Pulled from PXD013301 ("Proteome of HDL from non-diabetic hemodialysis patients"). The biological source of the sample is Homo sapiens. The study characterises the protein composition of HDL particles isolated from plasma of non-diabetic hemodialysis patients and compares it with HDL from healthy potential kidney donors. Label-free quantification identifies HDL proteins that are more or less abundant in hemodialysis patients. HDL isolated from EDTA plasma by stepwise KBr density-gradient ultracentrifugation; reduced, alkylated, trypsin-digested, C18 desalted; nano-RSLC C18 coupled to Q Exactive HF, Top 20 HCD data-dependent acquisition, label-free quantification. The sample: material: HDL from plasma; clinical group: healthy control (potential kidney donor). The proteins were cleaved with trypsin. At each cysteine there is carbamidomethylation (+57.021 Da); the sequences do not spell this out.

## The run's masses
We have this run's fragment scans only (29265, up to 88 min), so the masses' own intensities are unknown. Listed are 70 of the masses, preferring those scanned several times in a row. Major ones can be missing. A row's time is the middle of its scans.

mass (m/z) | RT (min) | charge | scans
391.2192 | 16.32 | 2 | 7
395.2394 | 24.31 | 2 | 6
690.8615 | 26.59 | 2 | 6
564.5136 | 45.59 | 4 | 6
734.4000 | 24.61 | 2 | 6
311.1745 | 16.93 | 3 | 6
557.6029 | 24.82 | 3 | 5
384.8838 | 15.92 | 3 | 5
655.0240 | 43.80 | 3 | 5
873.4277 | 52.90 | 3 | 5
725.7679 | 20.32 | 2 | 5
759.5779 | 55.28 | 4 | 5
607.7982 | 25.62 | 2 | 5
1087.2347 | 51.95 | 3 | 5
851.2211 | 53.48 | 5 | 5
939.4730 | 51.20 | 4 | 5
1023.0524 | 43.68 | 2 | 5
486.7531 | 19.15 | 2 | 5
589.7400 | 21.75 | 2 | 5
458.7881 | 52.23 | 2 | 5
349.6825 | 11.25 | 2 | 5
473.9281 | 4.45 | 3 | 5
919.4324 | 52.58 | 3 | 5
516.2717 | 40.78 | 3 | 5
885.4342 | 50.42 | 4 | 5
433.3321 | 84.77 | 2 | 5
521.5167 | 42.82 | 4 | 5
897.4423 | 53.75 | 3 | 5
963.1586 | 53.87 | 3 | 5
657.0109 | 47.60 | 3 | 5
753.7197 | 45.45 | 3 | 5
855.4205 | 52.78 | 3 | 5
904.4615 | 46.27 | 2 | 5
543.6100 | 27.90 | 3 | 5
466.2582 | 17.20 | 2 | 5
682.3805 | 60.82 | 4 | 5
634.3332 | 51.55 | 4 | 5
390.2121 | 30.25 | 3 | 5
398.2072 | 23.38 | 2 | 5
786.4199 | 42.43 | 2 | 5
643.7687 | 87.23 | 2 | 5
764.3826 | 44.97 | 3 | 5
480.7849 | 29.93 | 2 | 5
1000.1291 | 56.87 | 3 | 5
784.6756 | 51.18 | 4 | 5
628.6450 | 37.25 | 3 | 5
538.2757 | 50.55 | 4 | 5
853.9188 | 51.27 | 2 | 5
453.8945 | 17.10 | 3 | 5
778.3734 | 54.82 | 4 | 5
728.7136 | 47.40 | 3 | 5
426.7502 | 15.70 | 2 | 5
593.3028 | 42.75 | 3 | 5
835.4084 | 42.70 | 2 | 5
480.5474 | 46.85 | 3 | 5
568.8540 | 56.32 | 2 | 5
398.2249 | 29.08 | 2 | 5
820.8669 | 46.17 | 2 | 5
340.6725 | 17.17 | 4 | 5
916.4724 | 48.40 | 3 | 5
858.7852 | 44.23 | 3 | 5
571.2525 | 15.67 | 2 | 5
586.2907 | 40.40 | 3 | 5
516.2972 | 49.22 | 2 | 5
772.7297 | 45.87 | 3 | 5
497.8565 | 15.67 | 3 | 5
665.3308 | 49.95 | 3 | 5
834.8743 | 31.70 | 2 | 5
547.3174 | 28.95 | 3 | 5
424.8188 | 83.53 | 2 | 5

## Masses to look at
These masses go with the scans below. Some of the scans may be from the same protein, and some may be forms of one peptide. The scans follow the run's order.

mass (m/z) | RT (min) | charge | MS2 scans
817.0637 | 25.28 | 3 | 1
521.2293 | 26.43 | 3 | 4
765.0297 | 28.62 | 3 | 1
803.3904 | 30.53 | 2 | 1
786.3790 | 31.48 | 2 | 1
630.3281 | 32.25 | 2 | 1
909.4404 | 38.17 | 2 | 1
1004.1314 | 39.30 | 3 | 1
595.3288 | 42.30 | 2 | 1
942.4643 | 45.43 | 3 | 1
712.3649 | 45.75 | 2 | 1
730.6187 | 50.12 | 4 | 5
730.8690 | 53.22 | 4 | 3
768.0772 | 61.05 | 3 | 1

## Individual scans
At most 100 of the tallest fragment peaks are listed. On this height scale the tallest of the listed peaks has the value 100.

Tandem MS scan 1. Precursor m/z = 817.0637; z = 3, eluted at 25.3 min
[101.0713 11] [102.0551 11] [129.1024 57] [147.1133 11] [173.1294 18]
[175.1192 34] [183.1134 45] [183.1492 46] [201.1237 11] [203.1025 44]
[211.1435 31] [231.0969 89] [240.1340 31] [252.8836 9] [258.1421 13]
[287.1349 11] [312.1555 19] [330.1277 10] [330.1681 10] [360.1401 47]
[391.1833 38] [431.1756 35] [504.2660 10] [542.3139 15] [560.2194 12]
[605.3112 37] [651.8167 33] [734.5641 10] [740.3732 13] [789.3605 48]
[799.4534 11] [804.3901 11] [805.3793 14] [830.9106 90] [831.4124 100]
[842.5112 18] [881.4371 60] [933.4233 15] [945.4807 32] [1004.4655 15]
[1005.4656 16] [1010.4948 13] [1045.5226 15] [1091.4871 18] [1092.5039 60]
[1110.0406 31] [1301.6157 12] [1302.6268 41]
Peptide call: TEEAEKTPVGSCFLAQPESGRR
ID confidence: 90%
Protein: Integrin alpha-IIb (ITGA2B, P08514)
Fragment annotation: {"831.4124": "y15^2 isotope", "830.9106": "y15^2", "231.0969": "b2", "881.4371": "y16^2", "789.3605": "b7", "360.1401": "b3", "203.1025": "a2", "1302.6268": "y11-H2O", "431.1756": "b4", "175.1192": "y1", "651.8167": "y11-H2O^2", "945.4807": "y17^2", "240.1340": "int. EK-H2O", "1110.0406": "y20^2", "1045.5226": "y19^2", "258.1421": "int. EK", "560.2194": "b5", "102.0551": "imm(E)", "101.0713": "imm(Q)", "330.1277": "int. EEA"}

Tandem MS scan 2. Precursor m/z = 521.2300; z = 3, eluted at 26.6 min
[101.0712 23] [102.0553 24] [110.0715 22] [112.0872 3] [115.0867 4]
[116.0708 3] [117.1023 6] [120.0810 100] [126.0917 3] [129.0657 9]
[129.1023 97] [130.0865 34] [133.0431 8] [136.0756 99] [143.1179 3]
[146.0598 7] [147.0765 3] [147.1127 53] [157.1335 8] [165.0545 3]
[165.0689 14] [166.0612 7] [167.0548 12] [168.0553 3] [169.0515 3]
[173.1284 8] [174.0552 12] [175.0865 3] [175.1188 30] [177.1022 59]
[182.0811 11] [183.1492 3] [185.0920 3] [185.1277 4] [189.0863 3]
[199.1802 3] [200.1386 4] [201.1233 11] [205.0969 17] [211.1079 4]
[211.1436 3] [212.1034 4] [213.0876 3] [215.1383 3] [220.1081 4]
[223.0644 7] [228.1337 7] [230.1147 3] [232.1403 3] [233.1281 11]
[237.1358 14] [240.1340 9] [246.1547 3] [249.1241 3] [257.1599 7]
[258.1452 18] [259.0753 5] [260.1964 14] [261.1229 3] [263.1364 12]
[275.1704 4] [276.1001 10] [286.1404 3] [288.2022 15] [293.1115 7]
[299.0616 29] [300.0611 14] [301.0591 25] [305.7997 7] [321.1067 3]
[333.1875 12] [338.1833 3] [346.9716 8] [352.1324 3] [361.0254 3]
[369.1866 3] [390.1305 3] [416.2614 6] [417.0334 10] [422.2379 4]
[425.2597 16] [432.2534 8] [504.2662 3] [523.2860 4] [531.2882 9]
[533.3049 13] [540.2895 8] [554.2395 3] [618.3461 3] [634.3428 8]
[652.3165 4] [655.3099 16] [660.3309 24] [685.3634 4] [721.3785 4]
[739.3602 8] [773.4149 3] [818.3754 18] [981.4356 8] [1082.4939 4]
Peptide call: GFM(ox)QTYYDDHLR
ID confidence: 99%
Protein: Apolipoprotein C-IV (APOC4, P55056)
Fragment annotation: {"120.0810": "imm(F)", "136.0756": "imm(Y)", "177.1022": "a2", "175.1188": "y1", "101.0712": "imm(Q)", "110.0715": "imm(H)", "818.3754": "y6", "205.0969": "b2", "655.3099": "y5", "425.2597": "y3", "288.2022": "y2", "981.4356": "y7", "540.2895": "y4", "1082.4939": "y8", "352.1324": "b3", "112.0872": "imm(R-NH3)"}

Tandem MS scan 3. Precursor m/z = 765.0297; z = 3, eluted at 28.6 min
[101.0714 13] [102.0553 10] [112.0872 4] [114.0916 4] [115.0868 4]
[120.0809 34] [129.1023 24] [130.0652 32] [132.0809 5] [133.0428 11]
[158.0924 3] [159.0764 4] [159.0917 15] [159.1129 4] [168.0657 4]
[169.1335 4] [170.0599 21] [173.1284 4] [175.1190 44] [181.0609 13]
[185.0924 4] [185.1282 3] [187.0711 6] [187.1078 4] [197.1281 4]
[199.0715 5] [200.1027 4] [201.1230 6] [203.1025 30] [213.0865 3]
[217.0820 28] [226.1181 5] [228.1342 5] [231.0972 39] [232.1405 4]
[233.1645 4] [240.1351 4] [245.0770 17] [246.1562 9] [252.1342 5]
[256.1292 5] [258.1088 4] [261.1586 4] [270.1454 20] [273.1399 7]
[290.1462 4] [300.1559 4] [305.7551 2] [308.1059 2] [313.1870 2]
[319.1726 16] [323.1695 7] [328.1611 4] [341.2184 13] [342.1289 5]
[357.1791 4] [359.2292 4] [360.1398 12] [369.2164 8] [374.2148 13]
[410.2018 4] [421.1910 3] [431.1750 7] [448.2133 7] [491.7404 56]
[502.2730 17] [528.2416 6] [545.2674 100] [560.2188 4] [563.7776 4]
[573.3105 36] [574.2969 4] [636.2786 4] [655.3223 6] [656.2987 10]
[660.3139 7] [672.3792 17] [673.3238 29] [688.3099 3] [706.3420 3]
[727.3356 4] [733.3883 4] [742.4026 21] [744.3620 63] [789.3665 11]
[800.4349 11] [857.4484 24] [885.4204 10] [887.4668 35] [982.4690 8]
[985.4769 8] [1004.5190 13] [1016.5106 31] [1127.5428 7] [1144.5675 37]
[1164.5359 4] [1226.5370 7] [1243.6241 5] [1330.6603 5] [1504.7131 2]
Against scan 1, the neutral mass is about 156.10 Da lighter. Shared peaks include scan 1's b2, b3, b4, b5, b7 and y1.
Peptide call: TEEAEKTPVGSCFLAQPESGR
ID confidence: 99%
Protein: Integrin alpha-IIb (ITGA2B, P08514)
Fragment annotation: {"545.2674": "y5", "744.3620": "y7", "175.1190": "y1", "231.0972": "b2", "120.0809": "imm(F)", "203.1025": "a2", "673.3238": "y6", "217.0820": "int. ES", "857.4484": "y8", "319.1726": "y3", "1004.5190": "y9", "101.0714": "imm(Q)", "360.1398": "b3", "133.0428": "imm(C(cam))", "789.3665": "b7", "102.0553": "imm(E)", "656.2987": "y6-NH3", "985.4769": "b9", "448.2133": "y4", "431.1750": "b4", "273.1399": "y5^2", "655.3223": "y6-H2O", "528.2416": "y5-NH3", "226.1181": "int. QP", "199.0715": "int. ES-H2O", "342.1289": "b3-H2O", "727.3356": "y7-NH3", "169.1335": "int. PV-CO", "200.1027": "int. AQ", "636.2786": "b12-H2O^2", "560.2188": "b5", "261.1586": "int. FL", "232.1405": "y2", "1164.5359": "y10", "197.1281": "int. PV", "328.1611": "y6-H2O^2", "112.0872": "imm(R-NH3)", "233.1645": "int. FL-CO", "185.1282": "int. LA", "213.0865": "b2-H2O", "158.0924": "y1-NH3", "688.3099": "b6", "421.1910": "int. CFL", "313.1870": "int. LAQ", "308.1059": "int. CF", "1504.7131": "y14"}

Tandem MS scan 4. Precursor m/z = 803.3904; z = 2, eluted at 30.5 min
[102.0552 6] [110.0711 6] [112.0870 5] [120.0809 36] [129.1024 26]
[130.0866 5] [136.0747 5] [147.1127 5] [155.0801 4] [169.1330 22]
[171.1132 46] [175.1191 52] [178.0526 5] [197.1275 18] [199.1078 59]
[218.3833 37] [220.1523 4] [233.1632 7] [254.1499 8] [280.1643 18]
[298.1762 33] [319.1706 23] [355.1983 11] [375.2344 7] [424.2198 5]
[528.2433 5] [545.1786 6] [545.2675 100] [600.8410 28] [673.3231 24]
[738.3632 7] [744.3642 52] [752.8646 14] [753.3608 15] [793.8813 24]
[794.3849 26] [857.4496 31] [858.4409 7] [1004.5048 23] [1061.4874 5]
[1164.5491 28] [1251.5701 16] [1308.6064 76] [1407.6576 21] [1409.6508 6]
Against scan 3, this peptide measures about 687.30 Da lighter. Recurring here: scan 3's y1, y3, y5, y6, y7, y8, y9 and y10. Moved by the same mass: that scan's b9 to 298.1762 (b3 here).
Peptide call: TPVGSCFLAQPESGR
ID confidence: 99%
Protein: Integrin alpha-IIb (ITGA2B, P08514)
Fragment annotation: {"545.2675": "y5", "1308.6064": "y12", "199.1078": "b2", "744.3642": "y7", "175.1191": "y1", "171.1132": "a2", "120.0809": "imm(F)", "298.1762": "b3", "857.4496": "y8", "1164.5491": "y10", "794.3849": "prec-H2O^2", "673.3231": "y6", "1004.5048": "y9", "319.1706": "y3", "169.1330": "int. PV-CO", "1407.6576": "y13", "197.1275": "int. PV", "280.1643": "b3-H2O", "1251.5701": "y11", "753.3608": "y14^2 isotope", "752.8646": "y14^2", "355.1983": "b4", "254.1499": "int. PVG", "102.0552": "imm(E)", "528.2433": "y5-NH3", "112.0870": "imm(R-NH3)", "424.2198": "b5-H2O"}

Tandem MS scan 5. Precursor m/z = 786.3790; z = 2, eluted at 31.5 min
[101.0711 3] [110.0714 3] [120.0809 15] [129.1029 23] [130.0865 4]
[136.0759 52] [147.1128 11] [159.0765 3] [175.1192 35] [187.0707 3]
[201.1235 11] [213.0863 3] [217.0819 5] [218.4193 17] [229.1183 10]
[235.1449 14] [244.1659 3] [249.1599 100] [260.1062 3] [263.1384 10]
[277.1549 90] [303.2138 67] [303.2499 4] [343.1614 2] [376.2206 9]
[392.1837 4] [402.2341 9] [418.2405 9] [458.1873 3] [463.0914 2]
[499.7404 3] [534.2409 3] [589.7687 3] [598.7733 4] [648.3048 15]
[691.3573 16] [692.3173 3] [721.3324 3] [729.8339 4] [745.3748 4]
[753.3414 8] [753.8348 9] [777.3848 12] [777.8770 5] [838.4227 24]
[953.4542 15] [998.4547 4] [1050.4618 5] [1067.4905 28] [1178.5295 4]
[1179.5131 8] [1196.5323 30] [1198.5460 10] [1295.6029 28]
Peptide call: IYVENDFSWDKR
ID confidence: 99%
Protein: Integrin alpha-IIb (ITGA2B, P08514)
Fragment annotation: {"249.1599": "a2", "277.1549": "b2", "303.2138": "y2", "136.0759": "imm(Y)", "175.1192": "y1", "1196.5323": "y9", "1067.4905": "y8", "1295.6029": "y10", "838.4227": "y6", "691.3573": "y5", "120.0809": "imm(F)", "953.4542": "y7", "648.3048": "y10^2", "235.1449": "int. YV-CO", "201.1235": "int. VE-CO", "263.1384": "int. YV", "229.1183": "int. VE", "418.2405": "y3", "376.2206": "b3", "1179.5131": "y9-NH3", "1050.4618": "y8-NH3", "1178.5295": "y9-H2O", "729.8339": "y11^2", "598.7733": "y9^2", "392.1837": "int. YVE", "589.7687": "y9-H2O^2", "458.1873": "int. VEND", "343.1614": "int. VEN"}

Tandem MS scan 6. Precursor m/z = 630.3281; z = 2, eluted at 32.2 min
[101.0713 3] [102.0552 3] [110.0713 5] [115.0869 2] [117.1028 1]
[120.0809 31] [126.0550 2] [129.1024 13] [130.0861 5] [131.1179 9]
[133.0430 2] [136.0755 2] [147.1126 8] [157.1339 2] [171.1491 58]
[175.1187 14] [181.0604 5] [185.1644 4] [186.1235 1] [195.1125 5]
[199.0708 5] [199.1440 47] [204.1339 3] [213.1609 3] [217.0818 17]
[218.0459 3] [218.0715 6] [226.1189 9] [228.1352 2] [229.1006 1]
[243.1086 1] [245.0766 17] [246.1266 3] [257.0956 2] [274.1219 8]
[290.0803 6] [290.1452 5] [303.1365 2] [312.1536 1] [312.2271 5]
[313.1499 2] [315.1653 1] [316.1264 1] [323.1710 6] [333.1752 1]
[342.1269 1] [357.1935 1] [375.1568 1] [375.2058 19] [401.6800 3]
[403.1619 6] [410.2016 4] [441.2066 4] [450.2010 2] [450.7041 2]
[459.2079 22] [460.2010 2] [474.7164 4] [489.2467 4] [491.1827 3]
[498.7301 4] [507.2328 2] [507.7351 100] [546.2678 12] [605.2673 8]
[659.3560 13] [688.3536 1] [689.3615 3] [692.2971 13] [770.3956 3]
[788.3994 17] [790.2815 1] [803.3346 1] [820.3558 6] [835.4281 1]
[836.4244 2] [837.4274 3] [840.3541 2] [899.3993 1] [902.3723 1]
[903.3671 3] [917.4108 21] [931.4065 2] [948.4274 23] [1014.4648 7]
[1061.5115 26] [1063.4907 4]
Peptide call: VVLCELGNPMK
ID confidence: 99%
Protein: Integrin alpha-IIb (ITGA2B, P08514)
Fragment annotation: {"171.1491": "a2", "199.1440": "b2", "1061.5115": "y9", "948.4274": "y8", "375.2058": "y3", "788.3994": "y7", "129.1024": "y1-H2O", "659.3560": "y6", "546.2678": "y5", "147.1126": "y1", "403.1619": "int. LCE", "312.2271": "b3", "130.0861": "y1-NH3", "489.2467": "y4", "474.7164": "y8^2", "102.0552": "imm(E)", "770.3956": "y7-H2O", "133.0430": "imm(C(cam))", "931.4065": "y8-NH3", "357.1935": "y3-H2O"}

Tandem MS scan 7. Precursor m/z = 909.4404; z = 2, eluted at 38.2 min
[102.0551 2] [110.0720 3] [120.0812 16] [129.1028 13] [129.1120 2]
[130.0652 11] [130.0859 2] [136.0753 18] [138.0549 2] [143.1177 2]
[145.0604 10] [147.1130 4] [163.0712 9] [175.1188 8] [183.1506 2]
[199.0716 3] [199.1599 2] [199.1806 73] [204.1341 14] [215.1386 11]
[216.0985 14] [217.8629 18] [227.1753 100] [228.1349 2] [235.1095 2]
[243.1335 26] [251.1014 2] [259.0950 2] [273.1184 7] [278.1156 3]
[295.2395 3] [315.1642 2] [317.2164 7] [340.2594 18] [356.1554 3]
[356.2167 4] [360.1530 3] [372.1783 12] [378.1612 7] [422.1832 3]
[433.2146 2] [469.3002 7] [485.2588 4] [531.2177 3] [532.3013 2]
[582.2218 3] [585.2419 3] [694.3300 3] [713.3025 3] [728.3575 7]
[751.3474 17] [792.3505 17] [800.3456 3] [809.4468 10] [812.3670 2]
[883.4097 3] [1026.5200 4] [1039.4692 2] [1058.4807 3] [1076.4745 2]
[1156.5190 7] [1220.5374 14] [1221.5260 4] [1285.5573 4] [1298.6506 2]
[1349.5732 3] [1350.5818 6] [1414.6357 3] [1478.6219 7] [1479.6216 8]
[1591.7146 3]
Peptide call: LLLEEGSFHPLGM(ox)SGAGS
ID confidence: 99%
Protein: Indian hedgehog protein (IHH, Q14623)
Fragment annotation: {"227.1753": "b2", "199.1806": "a2", "243.1335": "int. LE", "340.2594": "b3", "792.3505": "y9", "120.0812": "imm(F)", "1220.5374": "y13", "216.0985": "y3-H2O", "372.1783": "int. LEE", "215.1386": "int. LE-CO", "145.0604": "y2-H2O", "163.0712": "y2", "1479.6216": "y15 isotope", "378.1612": "y5", "273.1184": "y4-H2O", "469.3002": "b4", "728.3575": "y9-CH4SO", "1478.6219": "y15", "356.2167": "int. LLE", "485.2588": "int. LLEE", "1026.5200": "b9", "1349.5732": "y14", "1591.7146": "y16", "582.2218": "y7", "360.1530": "y5-H2O", "1058.4807": "y11-H2O", "110.0720": "imm(H)", "102.0551": "imm(E)", "1076.4745": "y11", "235.1095": "int. SF"}

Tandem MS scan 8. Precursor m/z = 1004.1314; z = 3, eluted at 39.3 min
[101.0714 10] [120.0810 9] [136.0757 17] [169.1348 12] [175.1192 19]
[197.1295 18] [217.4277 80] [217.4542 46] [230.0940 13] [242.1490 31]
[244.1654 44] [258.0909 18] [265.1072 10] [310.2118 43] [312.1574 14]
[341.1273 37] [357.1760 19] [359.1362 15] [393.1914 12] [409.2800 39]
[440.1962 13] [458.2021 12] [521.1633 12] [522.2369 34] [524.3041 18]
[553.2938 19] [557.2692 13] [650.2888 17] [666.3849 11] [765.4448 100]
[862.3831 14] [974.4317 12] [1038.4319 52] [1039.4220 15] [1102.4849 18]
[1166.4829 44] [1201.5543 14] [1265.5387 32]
Peptide call: LQDPVLVSCDSAPCTVVQCDLQEM(ox)AR isolated at M+3
ID confidence: 90%
Protein: Integrin alpha-IIb (ITGA2B, P08514)
Fragment annotation: {"765.4448": "b7", "1038.4319": "y8", "1166.4829": "y9", "310.2118": "int. PVL", "409.2800": "int. PVLV", "341.1273": "int. PCT-H2O", "522.2369": "y4", "1265.5387": "y10", "242.1490": "b2", "357.1760": "b3", "175.1192": "y1", "553.2938": "b5", "197.1295": "int. PV", "258.0909": "int. PC", "1102.4849": "y9-CH4SO", "650.2888": "y5", "359.1362": "int. PCT", "1201.5543": "y10-CH4SO", "230.0940": "int. PC-CO", "557.2692": "int. PCTVV", "974.4317": "y8-CH4SO", "169.1348": "int. PV-CO", "458.2021": "int. PCTV", "393.1914": "y3", "666.3849": "b6", "101.0714": "imm(Q)"}

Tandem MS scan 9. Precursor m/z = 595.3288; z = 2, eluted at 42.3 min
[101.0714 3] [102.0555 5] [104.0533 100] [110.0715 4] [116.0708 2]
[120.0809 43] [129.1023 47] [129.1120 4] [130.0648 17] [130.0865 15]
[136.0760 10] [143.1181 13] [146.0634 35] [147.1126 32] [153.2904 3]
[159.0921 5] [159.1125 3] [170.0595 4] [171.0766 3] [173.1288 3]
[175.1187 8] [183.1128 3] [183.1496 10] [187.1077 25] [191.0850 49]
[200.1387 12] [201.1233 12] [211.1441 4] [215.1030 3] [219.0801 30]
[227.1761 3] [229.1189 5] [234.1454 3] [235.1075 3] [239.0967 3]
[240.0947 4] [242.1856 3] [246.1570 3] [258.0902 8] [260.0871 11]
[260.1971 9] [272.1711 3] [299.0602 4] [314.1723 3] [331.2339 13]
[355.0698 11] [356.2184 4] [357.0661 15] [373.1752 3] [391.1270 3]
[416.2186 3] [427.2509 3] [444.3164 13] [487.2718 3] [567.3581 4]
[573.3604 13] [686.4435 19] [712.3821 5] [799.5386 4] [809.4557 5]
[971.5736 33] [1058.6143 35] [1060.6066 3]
Peptide call: MSGDLLELALK
ID confidence: 99%
Protein: Proprotein convertase subtilisin/kexin type 9 (PCSK9, Q8NBP7)
Fragment annotation: {"104.0533": "imm(M)", "191.0850": "a2", "129.1023": "y1-H2O", "1058.6143": "y10", "971.5736": "y9", "147.1126": "y1", "219.0801": "b2", "686.4435": "y6", "130.0865": "y1-NH3", "331.2339": "y3", "573.3604": "y5", "444.3164": "y4", "201.1233": "int. DL-CO", "260.0871": "int. SGD", "260.1971": "y2", "258.0902": "b3-H2O", "102.0555": "imm(E)", "229.1189": "int. DL", "799.5386": "y7", "356.2184": "int. LLE", "314.1723": "int. ELA", "242.1856": "y2-H2O", "227.1761": "int. LL", "391.1270": "b4"}

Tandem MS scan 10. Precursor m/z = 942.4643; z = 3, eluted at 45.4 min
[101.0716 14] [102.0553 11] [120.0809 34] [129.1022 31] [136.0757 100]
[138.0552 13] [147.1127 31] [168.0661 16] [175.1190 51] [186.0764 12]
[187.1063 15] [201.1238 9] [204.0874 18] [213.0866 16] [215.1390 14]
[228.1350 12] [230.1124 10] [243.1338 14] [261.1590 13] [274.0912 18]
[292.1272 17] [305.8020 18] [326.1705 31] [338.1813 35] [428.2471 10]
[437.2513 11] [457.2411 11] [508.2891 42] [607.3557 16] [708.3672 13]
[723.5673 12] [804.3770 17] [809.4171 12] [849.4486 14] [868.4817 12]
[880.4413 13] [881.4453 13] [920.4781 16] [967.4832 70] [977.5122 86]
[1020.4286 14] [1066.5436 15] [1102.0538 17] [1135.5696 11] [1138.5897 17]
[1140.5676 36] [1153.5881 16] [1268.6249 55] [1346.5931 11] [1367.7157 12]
Peptide call: GAVDIDDNGYPDLIVGAYGANQVAVYR
ID confidence: 99%
Protein: Integrin alpha-IIb (ITGA2B, P08514)
Fragment annotation: {"136.0757": "imm(Y)", "977.5122": "y9", "1268.6249": "y12", "175.1190": "y1", "508.2891": "y4", "1140.5676": "y10", "338.1813": "y2", "326.1705": "int. PDL", "292.1272": "int. GAY", "920.4781": "y8", "213.0866": "int. PD", "607.3557": "y5", "101.0716": "a2", "849.4486": "y7", "1020.4286": "b10", "1367.7157": "y13", "228.1350": "b3", "437.2513": "y3"}
Probable second peptide in the scan: LELELRPTGEIEQYSVSATYELQR, 3+, precursor 942.15. Ions: b2 243.1338, y5 708.3672, y6 809.4171, y8 967.4832, y10 1153.5881

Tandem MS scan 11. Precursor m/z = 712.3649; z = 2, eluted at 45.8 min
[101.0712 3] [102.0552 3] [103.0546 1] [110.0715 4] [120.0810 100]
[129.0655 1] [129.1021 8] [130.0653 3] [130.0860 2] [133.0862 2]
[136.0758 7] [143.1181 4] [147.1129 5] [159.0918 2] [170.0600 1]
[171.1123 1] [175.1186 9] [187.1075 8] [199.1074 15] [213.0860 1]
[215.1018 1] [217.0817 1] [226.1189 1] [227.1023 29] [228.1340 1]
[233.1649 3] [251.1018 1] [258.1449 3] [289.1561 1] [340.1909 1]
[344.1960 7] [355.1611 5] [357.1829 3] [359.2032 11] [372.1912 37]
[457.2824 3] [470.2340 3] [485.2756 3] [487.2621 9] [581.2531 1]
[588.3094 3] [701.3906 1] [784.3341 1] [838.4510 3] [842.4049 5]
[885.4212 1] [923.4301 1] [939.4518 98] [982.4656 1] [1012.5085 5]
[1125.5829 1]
Peptide call: (pyro)-QIFLPEPEQPSR
ID confidence: 99%
Protein: Integrin alpha-IIb (ITGA2B, P08514)
Fragment annotation: {"120.0810": "imm(F)", "939.4518": "y8", "372.1912": "b3", "227.1023": "int. PE", "199.1074": "int. PE-CO", "359.2032": "y3", "487.2621": "y4", "175.1186": "y1", "344.1960": "a3", "842.4049": "y7", "355.1611": "b3-NH3", "485.2756": "b4", "357.1829": "y6^2", "470.2340": "y8^2", "457.2824": "a4", "102.0552": "imm(E)", "101.0712": "imm(Q)", "581.2531": "int. PEPEQ", "226.1189": "int. QP"}
Probable second peptide in the scan: NWRDPDQTDGLGLSYLSSHIANVER, 4+, precursor 711.60. Ions: y5 588.3094, y6 701.3906, b6 784.3341, y7 838.4510

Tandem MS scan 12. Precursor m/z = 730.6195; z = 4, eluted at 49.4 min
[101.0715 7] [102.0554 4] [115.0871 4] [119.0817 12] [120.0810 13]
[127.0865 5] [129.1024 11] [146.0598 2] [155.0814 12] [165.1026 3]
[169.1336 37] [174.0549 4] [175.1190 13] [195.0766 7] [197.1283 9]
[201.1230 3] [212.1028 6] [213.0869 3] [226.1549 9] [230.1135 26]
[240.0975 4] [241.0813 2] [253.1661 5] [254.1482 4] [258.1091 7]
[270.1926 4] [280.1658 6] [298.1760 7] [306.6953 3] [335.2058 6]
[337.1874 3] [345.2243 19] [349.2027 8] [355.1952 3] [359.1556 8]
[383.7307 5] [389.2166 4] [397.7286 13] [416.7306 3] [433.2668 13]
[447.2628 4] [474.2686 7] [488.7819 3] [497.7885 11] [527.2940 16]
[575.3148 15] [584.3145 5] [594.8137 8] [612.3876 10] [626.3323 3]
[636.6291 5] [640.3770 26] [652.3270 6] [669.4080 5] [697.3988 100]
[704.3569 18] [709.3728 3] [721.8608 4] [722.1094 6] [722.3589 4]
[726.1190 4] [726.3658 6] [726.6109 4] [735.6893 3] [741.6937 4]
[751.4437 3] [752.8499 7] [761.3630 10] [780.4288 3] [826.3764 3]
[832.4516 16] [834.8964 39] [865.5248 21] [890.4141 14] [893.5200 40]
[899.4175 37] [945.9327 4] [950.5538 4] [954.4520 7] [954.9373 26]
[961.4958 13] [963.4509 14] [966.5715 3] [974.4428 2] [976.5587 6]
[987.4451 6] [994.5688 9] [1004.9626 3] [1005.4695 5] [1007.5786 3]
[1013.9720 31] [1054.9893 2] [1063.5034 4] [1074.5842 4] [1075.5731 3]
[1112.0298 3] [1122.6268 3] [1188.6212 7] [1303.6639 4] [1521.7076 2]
Peptide call: no confident match

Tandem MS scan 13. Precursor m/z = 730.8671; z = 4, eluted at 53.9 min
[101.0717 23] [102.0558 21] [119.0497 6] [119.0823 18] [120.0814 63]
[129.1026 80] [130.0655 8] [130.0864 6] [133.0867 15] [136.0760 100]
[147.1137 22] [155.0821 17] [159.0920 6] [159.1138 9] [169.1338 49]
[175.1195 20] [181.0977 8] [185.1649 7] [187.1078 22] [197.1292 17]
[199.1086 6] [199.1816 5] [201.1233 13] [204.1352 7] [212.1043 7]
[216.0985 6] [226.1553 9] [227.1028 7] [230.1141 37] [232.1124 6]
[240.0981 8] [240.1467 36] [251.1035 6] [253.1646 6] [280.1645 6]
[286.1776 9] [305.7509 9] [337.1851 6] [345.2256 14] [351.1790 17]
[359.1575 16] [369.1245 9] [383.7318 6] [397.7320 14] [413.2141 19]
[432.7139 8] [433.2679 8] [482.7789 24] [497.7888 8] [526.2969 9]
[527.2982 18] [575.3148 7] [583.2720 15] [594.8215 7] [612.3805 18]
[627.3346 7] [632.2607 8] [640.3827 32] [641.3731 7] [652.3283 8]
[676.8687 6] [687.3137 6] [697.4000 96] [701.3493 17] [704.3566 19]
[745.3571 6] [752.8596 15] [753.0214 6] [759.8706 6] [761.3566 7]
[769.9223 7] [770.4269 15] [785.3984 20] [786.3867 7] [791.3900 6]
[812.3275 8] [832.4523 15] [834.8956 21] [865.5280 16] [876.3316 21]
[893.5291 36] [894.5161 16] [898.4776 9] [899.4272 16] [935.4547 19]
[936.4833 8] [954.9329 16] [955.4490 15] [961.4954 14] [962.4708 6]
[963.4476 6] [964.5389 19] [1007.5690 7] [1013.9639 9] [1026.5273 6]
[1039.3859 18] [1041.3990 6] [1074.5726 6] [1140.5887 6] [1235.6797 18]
Peptide call: not identified

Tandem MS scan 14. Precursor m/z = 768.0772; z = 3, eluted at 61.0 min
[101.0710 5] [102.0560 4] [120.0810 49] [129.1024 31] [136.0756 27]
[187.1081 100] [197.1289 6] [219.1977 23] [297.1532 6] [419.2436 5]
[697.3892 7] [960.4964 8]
Peptide call: unassigned

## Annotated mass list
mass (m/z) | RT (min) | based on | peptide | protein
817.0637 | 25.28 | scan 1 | TEEAEKTPVGSCFLAQPESGRR | ITGA2B
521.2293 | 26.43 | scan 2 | GFM(ox)QTYYDDHLR | APOC4
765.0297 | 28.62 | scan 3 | TEEAEKTPVGSCFLAQPESGR | ITGA2B
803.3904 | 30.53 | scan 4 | TPVGSCFLAQPESGR | ITGA2B
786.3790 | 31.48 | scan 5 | IYVENDFSWDKR | ITGA2B
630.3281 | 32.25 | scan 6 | VVLCELGNPMK | ITGA2B
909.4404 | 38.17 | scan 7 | LLLEEGSFHPLGM(ox)SGAGS | IHH
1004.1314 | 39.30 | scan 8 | LQDPVLVSCDSAPCTVVQCDLQEM(ox)AR isolated at M+3 | ITGA2B
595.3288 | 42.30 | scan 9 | MSGDLLELALK | PCSK9
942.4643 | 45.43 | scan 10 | GAVDIDDNGYPDLIVGAYGANQVAVYR | ITGA2B
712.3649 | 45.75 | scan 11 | (pyro)-QIFLPEPEQPSR | ITGA2B
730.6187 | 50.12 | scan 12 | not assigned | -
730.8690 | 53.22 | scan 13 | not assigned | -
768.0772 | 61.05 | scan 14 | not assigned | -

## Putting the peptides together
- Scans 1, 3, 4, 5, 6, 8, 10 and 11: 8 peptides of Integrin alpha-IIb (ITGA2B, P08514). These scans cover residues 150-171, 185-196, 454-480, 715-725 and 891-928 of its 1039 residues.